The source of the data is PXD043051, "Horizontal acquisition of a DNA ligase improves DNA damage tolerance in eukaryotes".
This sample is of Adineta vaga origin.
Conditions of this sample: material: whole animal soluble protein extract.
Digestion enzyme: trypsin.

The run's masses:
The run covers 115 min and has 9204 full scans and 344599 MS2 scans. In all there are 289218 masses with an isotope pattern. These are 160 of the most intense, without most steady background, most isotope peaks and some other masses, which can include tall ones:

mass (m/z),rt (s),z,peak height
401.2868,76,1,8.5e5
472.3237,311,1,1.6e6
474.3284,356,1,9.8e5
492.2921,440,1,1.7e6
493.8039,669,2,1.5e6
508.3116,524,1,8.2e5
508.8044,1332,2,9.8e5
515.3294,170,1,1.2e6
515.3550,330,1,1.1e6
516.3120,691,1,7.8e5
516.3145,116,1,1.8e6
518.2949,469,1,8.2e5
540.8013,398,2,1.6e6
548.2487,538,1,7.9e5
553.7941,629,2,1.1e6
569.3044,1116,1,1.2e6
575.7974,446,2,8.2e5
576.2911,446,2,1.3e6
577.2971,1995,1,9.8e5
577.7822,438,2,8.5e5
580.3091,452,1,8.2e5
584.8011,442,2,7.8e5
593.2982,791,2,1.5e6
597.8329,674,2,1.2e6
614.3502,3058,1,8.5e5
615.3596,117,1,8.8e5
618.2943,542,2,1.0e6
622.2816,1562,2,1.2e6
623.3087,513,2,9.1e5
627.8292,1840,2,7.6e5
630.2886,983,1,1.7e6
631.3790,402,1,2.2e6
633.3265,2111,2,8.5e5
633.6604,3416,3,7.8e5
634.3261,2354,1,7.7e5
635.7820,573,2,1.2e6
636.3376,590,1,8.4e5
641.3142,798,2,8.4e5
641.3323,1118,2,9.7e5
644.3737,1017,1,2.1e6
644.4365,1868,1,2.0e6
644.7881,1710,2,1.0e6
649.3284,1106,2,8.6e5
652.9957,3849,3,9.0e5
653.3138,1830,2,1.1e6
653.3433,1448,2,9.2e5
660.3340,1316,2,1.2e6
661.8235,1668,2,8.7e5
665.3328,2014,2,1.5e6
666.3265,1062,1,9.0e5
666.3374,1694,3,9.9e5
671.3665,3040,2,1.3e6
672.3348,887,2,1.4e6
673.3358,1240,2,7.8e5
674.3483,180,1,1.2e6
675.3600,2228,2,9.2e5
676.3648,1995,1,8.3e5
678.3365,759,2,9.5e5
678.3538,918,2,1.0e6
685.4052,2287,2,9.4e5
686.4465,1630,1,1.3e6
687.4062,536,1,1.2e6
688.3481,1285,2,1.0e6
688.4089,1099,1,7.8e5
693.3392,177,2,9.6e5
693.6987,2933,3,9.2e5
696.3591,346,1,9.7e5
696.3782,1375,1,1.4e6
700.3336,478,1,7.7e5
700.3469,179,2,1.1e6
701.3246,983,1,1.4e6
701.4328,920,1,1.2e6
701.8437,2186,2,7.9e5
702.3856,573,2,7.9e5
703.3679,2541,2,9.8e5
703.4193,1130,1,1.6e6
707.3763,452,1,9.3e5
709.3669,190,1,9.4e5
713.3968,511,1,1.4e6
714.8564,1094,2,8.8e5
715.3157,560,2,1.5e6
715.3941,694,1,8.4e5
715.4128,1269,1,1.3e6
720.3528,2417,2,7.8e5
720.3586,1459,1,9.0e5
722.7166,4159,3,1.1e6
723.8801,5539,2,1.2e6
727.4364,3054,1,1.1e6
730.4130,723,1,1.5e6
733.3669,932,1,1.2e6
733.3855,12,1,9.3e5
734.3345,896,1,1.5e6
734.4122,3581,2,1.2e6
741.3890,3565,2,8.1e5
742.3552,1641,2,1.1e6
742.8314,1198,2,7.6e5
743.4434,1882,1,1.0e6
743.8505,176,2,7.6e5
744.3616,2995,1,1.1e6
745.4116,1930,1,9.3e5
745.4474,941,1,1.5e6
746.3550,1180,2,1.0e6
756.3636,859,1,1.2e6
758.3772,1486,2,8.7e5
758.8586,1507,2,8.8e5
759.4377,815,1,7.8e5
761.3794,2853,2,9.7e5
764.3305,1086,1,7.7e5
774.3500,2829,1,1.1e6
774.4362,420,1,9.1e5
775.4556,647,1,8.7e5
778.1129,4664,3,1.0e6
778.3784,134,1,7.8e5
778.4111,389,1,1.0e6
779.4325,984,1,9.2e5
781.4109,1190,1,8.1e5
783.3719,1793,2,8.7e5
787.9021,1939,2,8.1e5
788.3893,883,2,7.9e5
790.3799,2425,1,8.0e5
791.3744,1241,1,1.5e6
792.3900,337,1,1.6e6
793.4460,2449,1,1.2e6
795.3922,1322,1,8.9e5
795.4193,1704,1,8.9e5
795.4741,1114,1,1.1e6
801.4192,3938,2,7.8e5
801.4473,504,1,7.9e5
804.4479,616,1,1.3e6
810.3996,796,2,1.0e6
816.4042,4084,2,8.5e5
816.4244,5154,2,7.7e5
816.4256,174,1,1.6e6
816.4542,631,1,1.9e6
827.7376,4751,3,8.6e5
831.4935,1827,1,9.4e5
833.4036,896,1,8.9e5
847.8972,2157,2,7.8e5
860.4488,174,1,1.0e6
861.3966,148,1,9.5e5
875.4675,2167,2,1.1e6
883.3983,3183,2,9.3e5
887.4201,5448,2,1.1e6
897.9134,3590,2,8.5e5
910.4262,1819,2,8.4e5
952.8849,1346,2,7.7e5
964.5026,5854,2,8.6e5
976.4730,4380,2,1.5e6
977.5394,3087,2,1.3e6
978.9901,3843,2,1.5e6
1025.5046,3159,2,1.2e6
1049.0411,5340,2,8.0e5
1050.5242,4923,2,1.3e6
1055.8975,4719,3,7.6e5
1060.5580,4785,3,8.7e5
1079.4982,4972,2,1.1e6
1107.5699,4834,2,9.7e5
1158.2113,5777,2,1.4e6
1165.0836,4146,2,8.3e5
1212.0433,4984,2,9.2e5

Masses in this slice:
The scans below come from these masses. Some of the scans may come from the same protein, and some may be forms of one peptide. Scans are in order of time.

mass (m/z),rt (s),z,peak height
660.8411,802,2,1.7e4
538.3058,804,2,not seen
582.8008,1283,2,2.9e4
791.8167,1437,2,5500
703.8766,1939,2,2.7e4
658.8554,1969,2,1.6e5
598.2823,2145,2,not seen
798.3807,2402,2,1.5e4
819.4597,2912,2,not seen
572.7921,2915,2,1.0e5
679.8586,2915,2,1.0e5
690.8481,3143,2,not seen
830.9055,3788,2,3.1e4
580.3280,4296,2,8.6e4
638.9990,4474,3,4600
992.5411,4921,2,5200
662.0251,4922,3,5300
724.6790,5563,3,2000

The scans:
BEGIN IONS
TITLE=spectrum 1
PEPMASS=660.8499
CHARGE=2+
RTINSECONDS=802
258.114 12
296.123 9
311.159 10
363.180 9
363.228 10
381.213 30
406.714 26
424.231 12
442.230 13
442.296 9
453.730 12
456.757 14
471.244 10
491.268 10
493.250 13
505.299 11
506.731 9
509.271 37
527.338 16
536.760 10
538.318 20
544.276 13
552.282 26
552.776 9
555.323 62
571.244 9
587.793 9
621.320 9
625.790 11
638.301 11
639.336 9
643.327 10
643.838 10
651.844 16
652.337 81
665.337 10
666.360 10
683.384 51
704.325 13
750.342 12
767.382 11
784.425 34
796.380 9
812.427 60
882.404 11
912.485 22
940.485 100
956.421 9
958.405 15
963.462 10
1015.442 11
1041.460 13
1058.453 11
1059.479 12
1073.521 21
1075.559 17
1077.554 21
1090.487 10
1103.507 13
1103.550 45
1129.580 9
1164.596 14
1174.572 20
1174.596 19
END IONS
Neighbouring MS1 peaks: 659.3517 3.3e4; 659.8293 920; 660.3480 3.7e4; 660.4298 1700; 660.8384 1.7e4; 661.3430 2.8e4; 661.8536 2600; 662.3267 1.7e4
Putative peptide: RTPSIQEQYAK, 99%
Protein: Ferrochelatase (IZO911_LOCUS17823, A0A814H1J6, Adineta steineri)
Labelled peaks: 381.21: y(3) | 406.71: b(7)(2+) | 424.23: b(4)-18 | 509.27: y(4) | 552.28: b(9)(2+) | 555.32: b(5) | 587.79: b(10)(2+) | 651.84: p-18(2+) | 652.34: p-17(2+) | 666.36: b(6)-17 | 683.38: b(6) | 812.43: b(7) | 912.49: a(8) | 940.49: b(8) | 1075.56: a(9) | 1103.55: b(9) | 1164.60: y(10) | 1174.60: b(10)

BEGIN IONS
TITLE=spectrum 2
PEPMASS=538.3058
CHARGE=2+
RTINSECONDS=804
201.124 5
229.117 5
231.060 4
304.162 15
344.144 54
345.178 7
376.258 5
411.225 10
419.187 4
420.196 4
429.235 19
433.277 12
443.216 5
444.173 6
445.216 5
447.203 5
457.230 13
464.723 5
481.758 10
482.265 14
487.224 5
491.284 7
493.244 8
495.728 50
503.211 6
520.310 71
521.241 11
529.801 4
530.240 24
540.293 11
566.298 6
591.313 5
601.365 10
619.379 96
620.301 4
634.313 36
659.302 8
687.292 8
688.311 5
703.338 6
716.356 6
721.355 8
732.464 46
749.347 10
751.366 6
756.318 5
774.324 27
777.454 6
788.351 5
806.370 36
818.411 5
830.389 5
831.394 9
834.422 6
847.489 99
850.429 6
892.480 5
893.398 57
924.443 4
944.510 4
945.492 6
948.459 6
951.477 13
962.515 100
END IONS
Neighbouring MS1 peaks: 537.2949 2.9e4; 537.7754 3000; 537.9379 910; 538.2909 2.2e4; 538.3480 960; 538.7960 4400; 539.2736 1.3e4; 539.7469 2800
Putative peptide: IDDIVSGTKK, 99%
Protein: T-complex protein 1 subunit gamma (EDS130_LOCUS12986, A0A814BN52, Adineta ricciae)
Labelled peaks: 201.12: a(2) | 229.12: b(2) | 231.06: DD internal | 344.14: b(3) | 345.18: VSGT internal | 376.26: y(3) | 429.24: a(4) | 433.28: y(4) | 443.22: DDIV internal | 457.23: b(4) | 481.76: y(9)(2+) | 520.31: y(5) | 601.37: y(6)-18 | 619.38: y(6) | 732.46: y(7) | 847.49: y(8) | 944.51: y(9)-18 | 945.49: y(9)-17 | 962.52: y(9)

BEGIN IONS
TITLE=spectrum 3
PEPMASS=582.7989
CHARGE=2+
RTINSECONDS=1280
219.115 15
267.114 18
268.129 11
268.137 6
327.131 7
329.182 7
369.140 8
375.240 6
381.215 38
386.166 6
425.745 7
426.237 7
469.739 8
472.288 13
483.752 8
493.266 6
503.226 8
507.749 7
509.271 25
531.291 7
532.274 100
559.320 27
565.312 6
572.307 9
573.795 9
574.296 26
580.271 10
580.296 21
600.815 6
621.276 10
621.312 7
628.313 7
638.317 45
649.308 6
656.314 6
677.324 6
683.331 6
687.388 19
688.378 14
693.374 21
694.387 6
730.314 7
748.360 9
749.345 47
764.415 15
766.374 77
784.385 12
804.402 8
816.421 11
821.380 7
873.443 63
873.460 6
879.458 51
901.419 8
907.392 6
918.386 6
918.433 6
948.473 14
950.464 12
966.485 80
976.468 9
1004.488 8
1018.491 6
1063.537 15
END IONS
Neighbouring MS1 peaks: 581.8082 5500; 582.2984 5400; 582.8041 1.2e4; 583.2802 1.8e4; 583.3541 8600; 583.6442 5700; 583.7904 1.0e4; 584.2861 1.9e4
Relative to scan 1, the neutral mass is about 156.10 Da lighter. Recurring here: scan 1's y(3) and y(4). Shifted by that mass: scan 1's b(7) to 656.31 (b(6) here), b(8) to 784.39 (b(7) here), b(10) to 1018.49 (b(9) here).
Putative peptide: TPSIQEQYAK, 99%
Protein: Ferrochelatase (IZO911_LOCUS17823, A0A814H1J6, Adineta steineri)
Labelled peaks: 268.13: b(3)-18 | 329.18: SIQ internal | 381.22: y(3) | 386.17: QEQ internal | 426.24: PSIQ internal | 483.75: y(8)(2+) | 509.27: y(4) | 532.27: y(9)(2+) | 573.80: p-18(2+) | 574.30: p-17(2+) | 621.28: y(5)-17 | 638.32: y(5) | 656.31: b(6) | 748.36: y(6)-18 | 749.35: y(6)-17 | 766.37: y(6) | 784.39: b(7) | 879.46: y(7) | 948.47: y(8)-18 | 966.49: y(8) | 1018.49: b(9) | 1063.54: y(9)

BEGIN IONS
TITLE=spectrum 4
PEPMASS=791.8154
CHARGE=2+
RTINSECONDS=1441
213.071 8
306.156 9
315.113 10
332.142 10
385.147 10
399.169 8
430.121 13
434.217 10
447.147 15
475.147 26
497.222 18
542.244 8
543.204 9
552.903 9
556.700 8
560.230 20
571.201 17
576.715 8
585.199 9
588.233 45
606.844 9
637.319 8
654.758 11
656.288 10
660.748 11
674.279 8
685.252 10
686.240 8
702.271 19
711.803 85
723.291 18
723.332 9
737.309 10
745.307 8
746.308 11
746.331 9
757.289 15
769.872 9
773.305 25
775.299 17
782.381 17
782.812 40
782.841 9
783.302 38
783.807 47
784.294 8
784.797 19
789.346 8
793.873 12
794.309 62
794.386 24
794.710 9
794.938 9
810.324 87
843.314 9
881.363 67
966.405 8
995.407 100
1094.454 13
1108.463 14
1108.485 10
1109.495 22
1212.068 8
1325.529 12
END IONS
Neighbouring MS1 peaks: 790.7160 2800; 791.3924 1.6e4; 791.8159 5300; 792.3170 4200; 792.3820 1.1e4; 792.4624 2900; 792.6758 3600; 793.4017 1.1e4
Putative peptide: C(cam)PGC(pam)VNASC(cam)EQMR, 90%
Protein: Ferrochelatase (IZO911_LOCUS17823, A0A814H1J6, Adineta steineri)
Labelled peaks: 306.16: y(2) | 315.11: b(3) | 434.22: y(3) | 560.23: a(5) | 588.23: b(5) | 654.76: y(11)-17(2+) | 674.28: a(6) | 685.25: b(6)-17 | 702.27: b(6) | 711.80: y(12)(2+) | 723.29: y(5) | 773.31: b(7) | 782.81: p-18(2+) | 783.30: p-17(2+) | 783.81: p-17(2+) isotope | 810.32: y(6) | 843.31: b(8)-17 | 881.36: y(7) | 995.41: y(8) | 1094.45: y(9) | 1325.53: y(11)

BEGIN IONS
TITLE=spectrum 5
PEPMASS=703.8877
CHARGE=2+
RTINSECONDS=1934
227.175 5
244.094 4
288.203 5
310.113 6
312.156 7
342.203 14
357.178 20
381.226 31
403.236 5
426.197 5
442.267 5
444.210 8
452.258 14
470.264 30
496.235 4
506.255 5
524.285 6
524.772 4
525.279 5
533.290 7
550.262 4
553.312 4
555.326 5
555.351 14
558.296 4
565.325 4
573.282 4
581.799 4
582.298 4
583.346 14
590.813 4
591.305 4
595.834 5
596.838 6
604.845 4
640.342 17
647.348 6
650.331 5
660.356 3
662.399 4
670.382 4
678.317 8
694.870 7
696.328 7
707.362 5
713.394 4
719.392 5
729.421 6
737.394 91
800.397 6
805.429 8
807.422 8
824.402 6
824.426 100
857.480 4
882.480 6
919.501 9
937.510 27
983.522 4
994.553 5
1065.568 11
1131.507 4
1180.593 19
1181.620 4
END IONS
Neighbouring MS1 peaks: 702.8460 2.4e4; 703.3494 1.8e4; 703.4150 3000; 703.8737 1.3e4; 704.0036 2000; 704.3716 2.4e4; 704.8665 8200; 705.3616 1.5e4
Putative peptide: ILDQISPSTAPHK, 50%; or LLDQLSPSTAPHK, 50%
Protein: Ferrochelatase (IZO911_LOCUS17823, A0A814H1J6, Adineta steineri)
Labelled peaks for the leading candidate: 227.18: b(2) | 244.09: DQ internal | 312.16: y(6)-17(2+) | 342.20: b(3) | 357.18: LDQ internal | 381.23: y(3) | 442.27: a(4) | 444.21: DQIS internal | 452.26: y(4) | 470.26: b(4) | 524.29: y(10)-18(2+) | 524.77: y(10)-17(2+) | 533.29: y(10)(2+) | 553.31: y(5) | 555.35: a(5) | 581.80: y(11)-18(2+) | 582.30: y(11)-17(2+) | 583.35: b(5) | 640.34: y(6) | 647.35: y(12)(2+) | 670.38: b(6) | 694.87: p-18(2+) | 719.39: y(7)-18 | 737.39: y(7) | 824.43: y(8) | 919.50: y(9)-18 | 937.51: y(9) | 1065.57: y(10) | 1180.59: y(11)

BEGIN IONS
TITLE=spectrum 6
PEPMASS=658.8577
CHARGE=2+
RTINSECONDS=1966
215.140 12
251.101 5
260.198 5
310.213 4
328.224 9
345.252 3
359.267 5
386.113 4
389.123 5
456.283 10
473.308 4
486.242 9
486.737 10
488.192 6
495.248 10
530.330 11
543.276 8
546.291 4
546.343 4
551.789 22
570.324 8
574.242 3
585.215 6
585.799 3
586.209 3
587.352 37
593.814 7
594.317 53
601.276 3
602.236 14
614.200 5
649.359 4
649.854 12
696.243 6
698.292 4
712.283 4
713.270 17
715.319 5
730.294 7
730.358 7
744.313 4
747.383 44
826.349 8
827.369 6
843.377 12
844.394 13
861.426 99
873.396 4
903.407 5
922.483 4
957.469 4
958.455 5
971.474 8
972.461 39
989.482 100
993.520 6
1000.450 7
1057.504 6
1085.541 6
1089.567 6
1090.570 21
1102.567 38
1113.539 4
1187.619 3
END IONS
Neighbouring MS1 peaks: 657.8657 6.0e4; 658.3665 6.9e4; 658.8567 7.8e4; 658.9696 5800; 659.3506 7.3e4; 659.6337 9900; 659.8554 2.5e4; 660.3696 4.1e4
Putative peptide: TLIQNC(cam)GGNVIK, 99%
Protein: T-complex protein 1 subunit gamma (EDS130_LOCUS12986, A0A814BN52, Adineta ricciae)
Labelled peaks: 215.14: b(2) | 260.20: y(2) | 310.21: b(3)-18 | 328.22: b(3) | 359.27: y(3) | 389.12: NC(cam)GG internal | 456.28: b(4) | 473.31: y(4) | 486.74: y(9)-17(2+) | 495.25: y(9)(2+) | 530.33: y(5) | 543.28: y(10)-17(2+) | 551.79: y(10)(2+) | 570.32: b(5) | 587.35: y(6) | 649.85: p-18(2+) | 730.36: b(6) | 747.38: y(7) | 827.37: b(8)-17 | 844.39: b(8) | 861.43: y(8) | 958.46: b(9) | 972.46: y(9)-17 | 989.48: y(9) | 1057.50: b(10) | 1085.54: y(10)-17 | 1102.57: y(10)

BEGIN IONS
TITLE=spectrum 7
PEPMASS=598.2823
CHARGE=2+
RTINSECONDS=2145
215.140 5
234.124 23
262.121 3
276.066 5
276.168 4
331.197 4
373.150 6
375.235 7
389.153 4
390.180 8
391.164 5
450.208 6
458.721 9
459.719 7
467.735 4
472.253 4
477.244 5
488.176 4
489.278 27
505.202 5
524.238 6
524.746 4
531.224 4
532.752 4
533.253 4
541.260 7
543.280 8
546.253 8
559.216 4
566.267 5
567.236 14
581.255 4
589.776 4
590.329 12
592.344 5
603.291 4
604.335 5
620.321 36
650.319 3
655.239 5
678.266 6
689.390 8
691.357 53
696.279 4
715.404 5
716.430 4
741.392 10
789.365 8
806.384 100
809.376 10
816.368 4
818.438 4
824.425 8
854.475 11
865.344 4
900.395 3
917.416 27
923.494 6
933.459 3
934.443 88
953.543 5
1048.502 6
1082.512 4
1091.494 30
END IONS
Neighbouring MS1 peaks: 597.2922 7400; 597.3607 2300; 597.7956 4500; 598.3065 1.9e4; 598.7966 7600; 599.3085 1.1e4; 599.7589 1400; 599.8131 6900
Putative peptide: NFQDAMNVTR, 99%
Protein: T-complex protein 1 subunit gamma (EDS130_LOCUS12986, A0A814BN52, Adineta ricciae)
Labelled peaks: 234.12: a(2) | 262.12: b(2) | 276.17: y(2) | 373.15: b(3)-17 | 375.24: y(3) | 390.18: b(3) | 391.16: FQD internal | 458.72: y(8)-18(2+) | 472.25: y(4)-17 | 488.18: b(4)-17 | 489.28: y(4) | 505.20: b(4) | 532.75: y(9)-17(2+) | 533.25: y(9)-17(2+) isotope | 541.26: y(9)(2+) | 559.22: b(5)-17 | 603.29: y(5)-17 | 620.32: y(5) | 691.36: y(6) | 789.37: y(7)-17 | 806.38: y(7) | 917.42: y(8)-17 | 934.44: y(8)

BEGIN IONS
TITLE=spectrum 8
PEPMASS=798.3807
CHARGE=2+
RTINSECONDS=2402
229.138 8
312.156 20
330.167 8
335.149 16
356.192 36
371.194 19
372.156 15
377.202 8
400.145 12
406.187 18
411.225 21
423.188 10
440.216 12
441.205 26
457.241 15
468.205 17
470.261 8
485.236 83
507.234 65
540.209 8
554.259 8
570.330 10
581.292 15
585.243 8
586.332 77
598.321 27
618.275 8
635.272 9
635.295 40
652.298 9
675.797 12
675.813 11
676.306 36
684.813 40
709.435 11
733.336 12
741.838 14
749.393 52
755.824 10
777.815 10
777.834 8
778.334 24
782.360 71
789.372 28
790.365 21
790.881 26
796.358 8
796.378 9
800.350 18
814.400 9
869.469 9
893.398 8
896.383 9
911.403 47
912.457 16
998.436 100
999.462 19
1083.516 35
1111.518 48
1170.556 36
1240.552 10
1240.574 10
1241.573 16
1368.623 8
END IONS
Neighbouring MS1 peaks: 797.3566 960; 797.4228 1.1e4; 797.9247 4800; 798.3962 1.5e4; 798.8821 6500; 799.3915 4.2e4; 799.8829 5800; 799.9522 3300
Putative peptide: INQELSEFQTAC(cam)R, 99%
Protein: AAA+ ATPase domain-containing protein (XAT740_LOCUS13736, A0A814HI25, Adineta ricciae)
Labelled peaks: 312.16: ELS-18 internal | 330.17: ELS internal | 335.15: y(2) | 356.19: b(3) | 371.19: QEL internal | 406.19: y(3) | 457.24: a(4) | 468.21: b(4)-17 | 485.24: b(4) | 507.23: y(4) | 581.29: b(5)-17 | 598.32: b(5) | 635.30: y(5) | 675.81: y(11)-18(2+) | 676.31: y(11)-17(2+) | 684.81: y(11)(2+) | 741.84: y(12)(2+) | 782.36: y(6) | 789.37: p-18(2+) | 796.38: b(7)-18 | 814.40: b(7) | 893.40: y(7)-18 | 911.40: y(7) | 998.44: y(8) | 1111.52: y(9) | 1240.55: y(10) | 1368.62: y(11)

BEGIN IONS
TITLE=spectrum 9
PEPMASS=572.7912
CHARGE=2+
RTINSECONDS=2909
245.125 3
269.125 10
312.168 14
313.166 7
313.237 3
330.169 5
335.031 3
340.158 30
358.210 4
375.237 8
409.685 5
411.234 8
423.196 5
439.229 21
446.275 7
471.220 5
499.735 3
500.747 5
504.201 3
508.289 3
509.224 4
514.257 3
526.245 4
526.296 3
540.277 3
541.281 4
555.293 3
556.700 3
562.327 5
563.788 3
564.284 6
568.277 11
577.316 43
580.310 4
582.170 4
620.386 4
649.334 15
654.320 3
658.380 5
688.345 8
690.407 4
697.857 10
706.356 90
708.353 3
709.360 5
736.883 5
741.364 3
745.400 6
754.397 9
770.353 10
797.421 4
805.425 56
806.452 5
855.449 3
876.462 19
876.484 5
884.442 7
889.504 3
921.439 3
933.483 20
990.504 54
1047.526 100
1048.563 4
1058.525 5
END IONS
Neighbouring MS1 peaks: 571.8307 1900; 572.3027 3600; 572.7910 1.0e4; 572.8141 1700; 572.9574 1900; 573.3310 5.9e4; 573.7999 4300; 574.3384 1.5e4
Putative peptide: PGGGAVEMALSR, 99%
Protein: T-complex protein 1 subunit gamma (EDS130_LOCUS12986, A0A814BN52, Adineta ricciae)
Labelled peaks: 245.13: y(2)-17 | 269.13: b(4) | 312.17: a(5) | 340.16: b(5) | 358.21: y(3)-17 | 375.24: y(3) | 411.23: a(6) | 439.23: b(6) | 446.28: y(4) | 540.28: a(7) | 563.79: p-18(2+) | 564.28: p-17(2+) | 568.28: b(7) | 577.32: y(5) | 688.35: y(6)-18 | 706.36: y(6) | 770.35: b(9) | 805.43: y(7) | 876.46: y(8) | 933.48: y(9) | 990.50: y(10) | 1047.53: y(11)

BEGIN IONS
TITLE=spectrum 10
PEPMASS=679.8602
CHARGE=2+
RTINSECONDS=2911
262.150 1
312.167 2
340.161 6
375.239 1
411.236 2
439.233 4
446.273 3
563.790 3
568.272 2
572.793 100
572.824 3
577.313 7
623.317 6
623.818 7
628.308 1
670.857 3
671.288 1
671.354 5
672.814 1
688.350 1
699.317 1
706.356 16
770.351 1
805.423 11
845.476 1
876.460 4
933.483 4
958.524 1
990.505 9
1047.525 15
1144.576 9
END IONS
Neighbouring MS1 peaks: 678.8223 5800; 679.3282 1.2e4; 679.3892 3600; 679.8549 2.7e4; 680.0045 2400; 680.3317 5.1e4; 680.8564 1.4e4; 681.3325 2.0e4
Against scan 9, the neutral mass is about 214.14 Da heavier. The two peak together, so the shorter may have broken off the longer in the ion source. Shared peaks include that scan's y(4), y(5), y(6), y(7), y(8), y(9), y(10) and y(11).
Putative peptide: LTPGGGAVEMALSR, 99%
Protein: T-complex protein 1 subunit gamma (EDS130_LOCUS12986, A0A814BN52, Adineta ricciae)
Labelled peaks: 262.15: y(2) | 340.16: PGGGA internal | 375.24: y(3) | 439.23: PGGGAV internal | 446.27: y(4) | 563.79: y(12)-18(2+) | 572.79: y(12)(2+) | 577.31: y(5) | 623.32: y(13)(2+) | 623.82: y(13)(2+) isotope | 670.86: p-18(2+) | 671.35: p-18(2+) isotope | 688.35: y(6)-18 | 706.36: y(6) | 805.42: y(7) | 876.46: y(8) | 933.48: y(9) | 990.51: y(10) | 1047.53: y(11) | 1144.58: y(12)

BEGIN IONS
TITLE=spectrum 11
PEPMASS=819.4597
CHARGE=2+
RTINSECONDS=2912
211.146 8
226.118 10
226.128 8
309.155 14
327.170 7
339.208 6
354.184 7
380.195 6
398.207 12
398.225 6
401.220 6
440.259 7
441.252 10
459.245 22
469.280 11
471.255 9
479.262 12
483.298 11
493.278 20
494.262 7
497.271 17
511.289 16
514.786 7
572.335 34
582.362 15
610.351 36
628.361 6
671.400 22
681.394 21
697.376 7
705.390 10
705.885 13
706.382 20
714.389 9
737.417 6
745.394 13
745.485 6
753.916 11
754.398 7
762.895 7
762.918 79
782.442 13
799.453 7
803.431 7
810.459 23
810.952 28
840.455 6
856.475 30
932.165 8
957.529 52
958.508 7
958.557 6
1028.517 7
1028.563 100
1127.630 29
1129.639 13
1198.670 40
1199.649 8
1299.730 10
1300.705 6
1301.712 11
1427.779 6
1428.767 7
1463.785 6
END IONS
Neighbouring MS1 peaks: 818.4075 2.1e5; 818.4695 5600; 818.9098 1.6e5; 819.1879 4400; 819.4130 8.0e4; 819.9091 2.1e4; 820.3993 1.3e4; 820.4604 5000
Putative peptide: LPQTAVATGQVLFHR, 99%
Protein: Cyclin-like domain-containing protein (XAT740_LOCUS35053, A0A815M8G4, Adineta ricciae)
Labelled peaks: 211.15: b(2) | 226.12: PQ internal | 339.21: b(3) | 398.21: PQTA internal | 440.26: b(4) | 459.25: y(3) | 479.26: y(8)(2+) | 493.28: b(5)-18 | 494.26: b(5)-17 | 497.27: PQTAV internal | 511.29: b(5) | 514.79: y(9)(2+) | 572.34: y(4) | 582.36: a(6) | 610.35: b(6) | 671.40: y(5) | 681.39: b(7) | 705.39: y(13)-18(2+) | 705.89: y(13)-17(2+) | 706.38: y(13)-17(2+) isotope | 714.39: y(13)(2+) | 753.92: y(14)-18(2+) | 754.40: y(14)-17(2+) | 762.92: y(14)(2+) | 782.44: b(8) | 799.45: y(6) | 810.46: p-18(2+) | 810.95: p-17(2+) | 856.48: y(7) | 957.53: y(8) | 1028.56: y(9) | 1127.63: y(10) | 1198.67: y(11) | 1299.73: y(12) | 1427.78: y(13) | 1463.79: b(14)

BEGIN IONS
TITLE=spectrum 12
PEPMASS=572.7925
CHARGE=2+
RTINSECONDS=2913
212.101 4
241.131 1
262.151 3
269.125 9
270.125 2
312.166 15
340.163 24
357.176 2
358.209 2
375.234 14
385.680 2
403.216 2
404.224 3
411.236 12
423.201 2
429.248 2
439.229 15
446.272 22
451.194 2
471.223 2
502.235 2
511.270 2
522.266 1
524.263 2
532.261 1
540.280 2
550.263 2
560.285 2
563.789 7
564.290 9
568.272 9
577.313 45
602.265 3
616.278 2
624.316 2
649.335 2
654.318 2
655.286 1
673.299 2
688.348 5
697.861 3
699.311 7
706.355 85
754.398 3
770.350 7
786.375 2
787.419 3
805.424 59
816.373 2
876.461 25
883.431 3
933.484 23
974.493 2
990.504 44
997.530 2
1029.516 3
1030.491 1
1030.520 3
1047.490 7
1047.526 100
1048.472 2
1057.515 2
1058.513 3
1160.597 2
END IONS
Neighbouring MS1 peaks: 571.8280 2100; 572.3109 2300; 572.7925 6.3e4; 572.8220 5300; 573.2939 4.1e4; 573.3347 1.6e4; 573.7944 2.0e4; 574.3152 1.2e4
The same precursor as scan 9 and at about the same time. Recurring here: scan 9's y(4), y(5), y(6), y(7), y(8), y(9), y(10) and y(11).
Putative peptide: PGGGAVEMALSR, 99%
Protein: T-complex protein 1 subunit gamma (EDS130_LOCUS12986, A0A814BN52, Adineta ricciae)
Labelled peaks: 212.10: b(3) | 241.13: a(4) | 262.15: y(2) | 269.13: b(4) | 312.17: a(5) | 340.16: b(5) | 357.18: GAVE internal | 358.21: y(3)-17 | 375.23: y(3) | 403.22: y(7)(2+) | 411.24: a(6) | 429.25: y(4)-17 | 439.23: b(6) | 446.27: y(4) | 524.26: y(11)(2+) | 540.28: a(7) | 550.26: b(7)-18 | 560.29: y(5)-17 | 563.79: p-18(2+) | 564.29: p-18(2+) isotope | 568.27: b(7) | 577.31: y(5) | 688.35: y(6)-18 | 699.31: b(8) | 706.36: y(6) | 770.35: b(9) | 787.42: y(7)-18 | 805.42: y(7) | 876.46: y(8) | 883.43: b(10) | 933.48: y(9) | 990.50: y(10) | 1029.52: y(11)-18 | 1030.49: y(11)-17 | 1030.52: y(11)-18 isotope | 1047.53: y(11)

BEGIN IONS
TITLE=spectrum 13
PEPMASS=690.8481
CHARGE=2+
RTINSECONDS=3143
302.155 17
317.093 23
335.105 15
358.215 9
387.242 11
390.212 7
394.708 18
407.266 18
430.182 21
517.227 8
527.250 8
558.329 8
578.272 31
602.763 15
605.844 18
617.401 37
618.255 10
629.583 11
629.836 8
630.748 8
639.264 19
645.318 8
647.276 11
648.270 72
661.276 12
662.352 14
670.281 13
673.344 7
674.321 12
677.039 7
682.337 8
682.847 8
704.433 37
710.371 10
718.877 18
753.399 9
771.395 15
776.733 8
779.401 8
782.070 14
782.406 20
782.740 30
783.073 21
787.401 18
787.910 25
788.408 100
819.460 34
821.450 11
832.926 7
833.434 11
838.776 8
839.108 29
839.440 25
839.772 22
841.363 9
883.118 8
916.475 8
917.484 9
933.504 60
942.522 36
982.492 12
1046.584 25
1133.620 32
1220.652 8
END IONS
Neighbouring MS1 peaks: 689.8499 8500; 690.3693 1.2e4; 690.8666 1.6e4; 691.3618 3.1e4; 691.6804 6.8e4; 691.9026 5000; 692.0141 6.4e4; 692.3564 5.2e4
Putative peptide: C(cam)SSLNDSPLFIK, 99%
Protein: a variant or close relative of Ferrochelatase (IZO911_LOCUS17823, A0A814H1J6, Adineta steineri)
Labelled peaks: 317.09: b(3)-18 | 335.11: b(3) | 358.22: PLF internal | 407.27: y(3) | 617.40: y(5) | 682.34: p-17(2+) | 704.43: y(6) | 819.46: y(7) | 916.48: y(8)-17 | 917.48: y(8)-17 isotope | 933.50: y(8) | 1046.58: y(9) | 1133.62: y(10) | 1220.65: y(11)

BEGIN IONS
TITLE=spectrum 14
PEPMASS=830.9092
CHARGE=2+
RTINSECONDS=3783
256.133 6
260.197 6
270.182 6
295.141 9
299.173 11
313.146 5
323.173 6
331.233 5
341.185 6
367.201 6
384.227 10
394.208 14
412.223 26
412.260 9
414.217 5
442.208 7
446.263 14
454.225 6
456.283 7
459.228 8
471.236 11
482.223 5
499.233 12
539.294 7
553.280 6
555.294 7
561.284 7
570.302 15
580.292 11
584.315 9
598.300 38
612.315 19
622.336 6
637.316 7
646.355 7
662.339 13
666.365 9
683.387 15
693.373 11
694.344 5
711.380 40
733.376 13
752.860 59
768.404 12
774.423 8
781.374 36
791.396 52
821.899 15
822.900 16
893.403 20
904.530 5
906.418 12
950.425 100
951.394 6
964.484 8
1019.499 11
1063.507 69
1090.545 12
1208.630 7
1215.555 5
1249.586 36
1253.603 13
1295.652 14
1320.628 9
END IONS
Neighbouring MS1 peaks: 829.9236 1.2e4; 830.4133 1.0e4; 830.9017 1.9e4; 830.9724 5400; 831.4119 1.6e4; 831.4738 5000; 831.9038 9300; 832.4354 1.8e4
Putative peptide: VGPSAWLGC(cam)ATDDAIK, 99%
Protein: Ferrochelatase (IZO911_LOCUS17823, A0A814H1J6, Adineta steineri)
Labelled peaks: 260.20: y(2) | 323.17: b(4)-18 | 331.23: y(3) | 341.19: b(4) | 384.23: a(5) | 394.21: b(5)-18 | 412.22: b(5) | 442.21: PSAW internal | 446.26: y(4) | 555.29: PSAWL internal | 561.28: y(5) | 570.30: a(6) | 580.29: b(6)-18 | 598.30: b(6) | 612.32: PSAWLG internal | 662.34: y(6) | 683.39: a(7) | 693.37: b(7)-18 | 711.38: b(7) | 733.38: y(7) | 752.86: y(14)(2+) | 768.40: b(8) | 781.37: y(15)(2+) | 821.90: p-18(2+) | 893.40: y(8) | 950.43: y(9) | 1063.51: y(10) | 1215.56: b(12) | 1249.59: y(11) | 1320.63: y(12)

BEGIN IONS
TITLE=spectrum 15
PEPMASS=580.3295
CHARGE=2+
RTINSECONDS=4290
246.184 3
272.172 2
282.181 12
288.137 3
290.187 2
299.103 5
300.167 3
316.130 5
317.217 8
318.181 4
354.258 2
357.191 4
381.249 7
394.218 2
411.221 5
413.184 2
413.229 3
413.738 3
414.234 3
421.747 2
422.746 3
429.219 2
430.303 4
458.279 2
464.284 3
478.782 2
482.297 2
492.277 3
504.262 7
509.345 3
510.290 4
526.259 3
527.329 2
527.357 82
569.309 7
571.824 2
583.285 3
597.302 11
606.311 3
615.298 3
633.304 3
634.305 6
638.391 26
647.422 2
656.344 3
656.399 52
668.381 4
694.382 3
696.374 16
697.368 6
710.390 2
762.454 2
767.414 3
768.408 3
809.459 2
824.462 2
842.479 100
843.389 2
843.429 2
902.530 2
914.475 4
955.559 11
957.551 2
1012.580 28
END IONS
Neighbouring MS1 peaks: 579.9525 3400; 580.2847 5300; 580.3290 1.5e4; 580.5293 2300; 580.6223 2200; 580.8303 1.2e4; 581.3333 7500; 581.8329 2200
Putative peptide: FGIWEPIAVK, 99%
Protein: T-complex protein 1 subunit gamma (EDS130_LOCUS12986, A0A814BN52, Adineta ricciae)
Labelled peaks: 246.18: y(2) | 282.18: PIA internal | 288.14: WE-28 internal | 290.19: a(3) | 300.17: b(3)-18 | 316.13: WE internal | 317.22: y(3) | 318.18: b(3) | 357.19: GIW internal | 381.25: PIAV internal | 411.22: EPIA internal | 413.18: WEP internal | 413.23: y(7)-17(2+) | 421.75: y(7)(2+) | 430.30: y(4) | 504.26: b(4) | 527.36: y(5) | 571.82: p-17(2+) | 615.30: b(5)-18 | 633.30: b(5) | 638.39: y(6)-18 | 656.40: y(6) | 824.46: y(7)-18 | 842.48: y(7) | 843.43: b(7) | 914.48: b(8) | 955.56: y(8) | 1012.58: y(9)

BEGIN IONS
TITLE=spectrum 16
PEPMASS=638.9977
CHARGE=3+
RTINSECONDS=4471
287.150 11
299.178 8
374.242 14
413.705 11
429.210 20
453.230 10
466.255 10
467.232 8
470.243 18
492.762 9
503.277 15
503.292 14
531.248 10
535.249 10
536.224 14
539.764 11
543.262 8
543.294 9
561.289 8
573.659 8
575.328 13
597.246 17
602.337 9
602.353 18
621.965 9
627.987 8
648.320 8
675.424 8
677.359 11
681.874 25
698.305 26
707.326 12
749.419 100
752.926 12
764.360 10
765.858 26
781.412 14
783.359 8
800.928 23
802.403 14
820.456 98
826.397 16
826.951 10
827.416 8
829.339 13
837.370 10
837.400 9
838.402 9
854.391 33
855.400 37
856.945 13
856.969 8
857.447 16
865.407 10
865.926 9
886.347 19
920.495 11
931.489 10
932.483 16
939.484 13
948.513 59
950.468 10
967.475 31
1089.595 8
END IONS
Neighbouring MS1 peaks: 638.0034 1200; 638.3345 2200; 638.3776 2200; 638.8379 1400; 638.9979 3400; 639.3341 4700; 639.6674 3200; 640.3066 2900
Putative peptide: WQTHPGFIQAFVENIK, 99%
Protein: a variant or close relative of Ferrochelatase (IZO911_LOCUS17823, A0A814H1J6, Adineta steineri)
Labelled peaks: 287.15: a(2) | 374.24: y(3) | 503.28: y(4) | 536.22: b(4)-17 | 539.76: b(9)-17(2+) | 543.29: PGFIQ internal | 602.35: y(5) | 648.32: b(11)-18(2+) | 681.87: y(12)(2+) | 707.33: b(6) | 749.42: y(6) | 800.93: y(14)(2+) | 820.46: y(7) | 826.40: a(7) | 837.37: b(7)-17 | 854.39: b(7) | 931.49: y(8)-17 | 939.48: a(8) | 948.51: y(8) | 967.48: b(8)

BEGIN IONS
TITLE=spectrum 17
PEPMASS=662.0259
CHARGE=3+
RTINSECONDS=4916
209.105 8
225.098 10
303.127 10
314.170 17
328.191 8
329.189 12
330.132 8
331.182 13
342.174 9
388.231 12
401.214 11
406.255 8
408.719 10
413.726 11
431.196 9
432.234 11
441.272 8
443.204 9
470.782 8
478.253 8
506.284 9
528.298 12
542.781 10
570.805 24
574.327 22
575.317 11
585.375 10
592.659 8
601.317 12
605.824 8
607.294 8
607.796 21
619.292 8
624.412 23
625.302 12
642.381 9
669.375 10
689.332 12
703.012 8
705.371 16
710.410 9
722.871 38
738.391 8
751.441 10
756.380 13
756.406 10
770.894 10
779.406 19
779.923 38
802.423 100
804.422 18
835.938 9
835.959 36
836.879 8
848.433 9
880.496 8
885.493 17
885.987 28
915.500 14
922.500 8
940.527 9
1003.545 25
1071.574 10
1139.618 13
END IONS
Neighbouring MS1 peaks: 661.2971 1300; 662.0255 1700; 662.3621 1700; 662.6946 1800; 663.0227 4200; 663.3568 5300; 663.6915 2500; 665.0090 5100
Putative peptide: DVVILFSAHSLPMSVVNR, 99%
Protein: Ferrochelatase (IZO911_LOCUS17823, A0A814H1J6, Adineta steineri)
Labelled peaks: 314.17: b(3) | 388.23: y(3) | 443.20: FSAH internal | 574.33: y(5) | 605.82: y(11)(2+) | 705.37: y(6) | 722.87: y(13)(2+) | 770.89: y(14)-17(2+) | 779.41: y(14)(2+) | 802.42: y(7) | 835.96: y(15)(2+) | 885.49: y(16)(2+) | 915.50: y(8) | 1139.62: y(10)

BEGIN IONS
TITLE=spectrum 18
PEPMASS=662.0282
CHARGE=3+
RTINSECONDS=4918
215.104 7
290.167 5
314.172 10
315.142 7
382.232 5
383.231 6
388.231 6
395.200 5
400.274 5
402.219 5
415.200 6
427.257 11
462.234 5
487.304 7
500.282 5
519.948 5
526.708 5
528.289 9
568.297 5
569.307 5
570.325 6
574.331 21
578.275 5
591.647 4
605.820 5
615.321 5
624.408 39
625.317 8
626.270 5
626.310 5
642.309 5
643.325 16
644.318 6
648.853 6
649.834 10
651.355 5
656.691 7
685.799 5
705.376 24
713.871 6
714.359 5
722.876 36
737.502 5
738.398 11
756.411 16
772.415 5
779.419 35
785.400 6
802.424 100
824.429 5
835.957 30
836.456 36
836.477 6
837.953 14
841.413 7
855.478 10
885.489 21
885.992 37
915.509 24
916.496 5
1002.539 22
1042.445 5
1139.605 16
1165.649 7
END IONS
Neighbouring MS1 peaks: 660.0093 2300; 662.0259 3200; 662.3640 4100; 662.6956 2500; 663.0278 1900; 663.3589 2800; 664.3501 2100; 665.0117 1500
The same precursor as scan 17 and at about the same time. The peaks in common include scan 17's y(7), y(8), y(10), y(11)(2+), y(13)(2+), y(14)(2+), y(15)(2+) and y(16)(2+).
Putative peptide: DVVILFSAHSLPMSVVNR, 99%
Protein: Ferrochelatase (IZO911_LOCUS17823, A0A814H1J6, Adineta steineri)
Labelled peaks: 215.10: b(2) | 314.17: b(3) | 388.23: y(3) | 415.20: PMSV internal | 427.26: b(4) | 487.30: y(4) | 574.33: y(5) | 605.82: y(11)(2+) | 705.38: y(6) | 713.87: y(13)-18(2+) | 714.36: y(13)-17(2+) | 722.88: y(13)(2+) | 779.42: y(14)(2+) | 785.40: y(7)-17 | 802.42: y(7) | 835.96: y(15)(2+) | 836.46: y(15)(2+) isotope | 885.49: y(16)(2+) | 885.99: y(16)(2+) isotope | 915.51: y(8) | 1002.54: y(9) | 1139.61: y(10)

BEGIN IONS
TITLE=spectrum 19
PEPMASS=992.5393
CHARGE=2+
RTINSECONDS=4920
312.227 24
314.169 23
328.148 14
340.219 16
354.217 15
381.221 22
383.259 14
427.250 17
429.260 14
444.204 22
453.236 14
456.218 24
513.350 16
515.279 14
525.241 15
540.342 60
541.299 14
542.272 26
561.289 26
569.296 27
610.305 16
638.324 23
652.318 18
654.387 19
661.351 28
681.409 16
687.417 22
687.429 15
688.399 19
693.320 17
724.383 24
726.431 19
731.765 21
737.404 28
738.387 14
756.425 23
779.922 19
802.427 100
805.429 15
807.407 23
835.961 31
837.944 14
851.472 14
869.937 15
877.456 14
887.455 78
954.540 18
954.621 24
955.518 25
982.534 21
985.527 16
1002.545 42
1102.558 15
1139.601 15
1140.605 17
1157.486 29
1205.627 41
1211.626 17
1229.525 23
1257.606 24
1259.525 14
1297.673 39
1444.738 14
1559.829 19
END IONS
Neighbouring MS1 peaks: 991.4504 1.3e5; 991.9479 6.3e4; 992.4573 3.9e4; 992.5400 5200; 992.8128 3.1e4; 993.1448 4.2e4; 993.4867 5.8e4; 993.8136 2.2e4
Same neutral mass as scan 18, in a different charge state and at about the same time. Shared peaks include scan 18's b(3), b(4), y(7), y(9), y(10) and y(15)(2+).
Putative peptide: DVVILFSAHSLPMSVVNR, 90%
Protein: Ferrochelatase (IZO911_LOCUS17823, A0A814H1J6, Adineta steineri)
Labelled peaks: 312.23: VVI internal | 314.17: b(3) | 427.25: b(4) | 540.34: b(5) | 687.42: b(6) | 756.43: b(7)-18 | 802.43: y(7) | 835.96: y(15)(2+) | 954.54: a(9) | 982.53: b(9) | 985.53: y(9)-17 | 1002.55: y(9) | 1139.60: y(10) | 1140.61: y(10) isotope | 1297.67: y(12) | 1444.74: y(13)

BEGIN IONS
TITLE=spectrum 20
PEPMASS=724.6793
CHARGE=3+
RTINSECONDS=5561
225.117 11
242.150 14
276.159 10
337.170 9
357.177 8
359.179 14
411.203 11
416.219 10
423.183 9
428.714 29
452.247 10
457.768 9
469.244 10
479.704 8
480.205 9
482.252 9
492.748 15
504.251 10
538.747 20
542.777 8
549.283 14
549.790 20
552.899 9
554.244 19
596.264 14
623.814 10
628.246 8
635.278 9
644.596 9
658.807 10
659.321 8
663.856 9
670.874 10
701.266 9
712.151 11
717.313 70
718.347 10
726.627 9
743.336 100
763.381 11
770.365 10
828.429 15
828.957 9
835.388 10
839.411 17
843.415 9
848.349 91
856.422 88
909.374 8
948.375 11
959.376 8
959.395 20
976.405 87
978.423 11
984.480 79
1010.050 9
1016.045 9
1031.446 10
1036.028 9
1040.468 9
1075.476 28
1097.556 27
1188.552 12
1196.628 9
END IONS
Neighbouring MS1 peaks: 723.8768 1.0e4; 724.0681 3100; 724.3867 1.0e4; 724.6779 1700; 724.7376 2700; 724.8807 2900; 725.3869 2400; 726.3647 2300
Putative peptide: THELDFLQLVQMYYDEK, 99%
Protein: Uncharacterized protein (XAT740_LOCUS20541, A0A814S9A2, Adineta ricciae)
Labelled peaks: 242.15: LQ internal | 276.16: y(2) | 428.71: b(7)(2+) | 479.70: y(7)-18(2+) | 480.21: y(7)-18(2+) isotope | 492.75: b(8)(2+) | 549.28: b(9)(2+) | 554.24: y(4) | 596.26: b(5) | 658.81: y(10)(2+) | 717.31: y(5) | 743.34: b(6) | 828.43: a(7) | 848.35: y(6) | 856.42: b(7) | 959.38: y(7)-17 | 976.41: y(7) | 984.48: b(8) | 1075.48: y(8) | 1097.56: b(9) | 1188.55: y(9) | 1196.63: b(10)

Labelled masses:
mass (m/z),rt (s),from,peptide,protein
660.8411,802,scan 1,RTPSIQEQYAK,Ferrochelatase (A0A814H1J6)
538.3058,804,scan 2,IDDIVSGTKK,T-complex protein 1 subunit gamma (A0A814BN52)
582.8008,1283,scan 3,TPSIQEQYAK,Ferrochelatase (A0A814H1J6)
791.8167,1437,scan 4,C(cam)PGC(pam)VNASC(cam)EQMR,Ferrochelatase (A0A814H1J6)
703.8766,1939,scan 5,ILDQISPSTAPHK (I or L uncertain),Ferrochelatase (A0A814H1J6)
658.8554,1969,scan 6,TLIQNC(cam)GGNVIK,T-complex protein 1 subunit gamma (A0A814BN52)
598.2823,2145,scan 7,NFQDAMNVTR,T-complex protein 1 subunit gamma (A0A814BN52)
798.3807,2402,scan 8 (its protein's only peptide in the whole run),INQELSEFQTAC(cam)R,AAA+ ATPase domain-containing protein (A0A814HI25) (rests on one peptide)
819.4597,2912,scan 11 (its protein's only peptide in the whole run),LPQTAVATGQVLFHR,Cyclin-like domain-containing protein (A0A815M8G4) (rests on one peptide)
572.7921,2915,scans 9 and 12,PGGGAVEMALSR,T-complex protein 1 subunit gamma (A0A814BN52)
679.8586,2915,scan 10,LTPGGGAVEMALSR,T-complex protein 1 subunit gamma (A0A814BN52)
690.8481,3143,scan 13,C(cam)SSLNDSPLFIK,a variant or close relative of Ferrochelatase (A0A814H1J6)
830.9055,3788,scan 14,VGPSAWLGC(cam)ATDDAIK,Ferrochelatase (A0A814H1J6)
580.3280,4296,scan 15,FGIWEPIAVK,T-complex protein 1 subunit gamma (A0A814BN52)
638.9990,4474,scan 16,WQTHPGFIQAFVENIK,a variant or close relative of Ferrochelatase (A0A814H1J6)
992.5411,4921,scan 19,DVVILFSAHSLPMSVVNR,Ferrochelatase (A0A814H1J6)
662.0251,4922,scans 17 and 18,DVVILFSAHSLPMSVVNR,Ferrochelatase (A0A814H1J6)
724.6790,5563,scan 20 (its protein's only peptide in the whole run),THELDFLQLVQMYYDEK,Uncharacterized protein (A0A814S9A2) (rests on one peptide)

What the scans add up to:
- Scans 1, 3, 4, 5, 13, 14, 16, 17, 18 and 19: 8 peptides of Ferrochelatase (IZO911_LOCUS17823, A0A814H1J6, Adineta steineri) or of its close relatives.
- Scans 2, 6, 7, 9, 10, 12 and 15: 6 peptides of T-complex protein 1 subunit gamma (EDS130_LOCUS12986, A0A814BN52, Adineta ricciae). These scans cover residues 396-405, 413-426, 464-475, 508-517 and 534-543 of its 574 residues.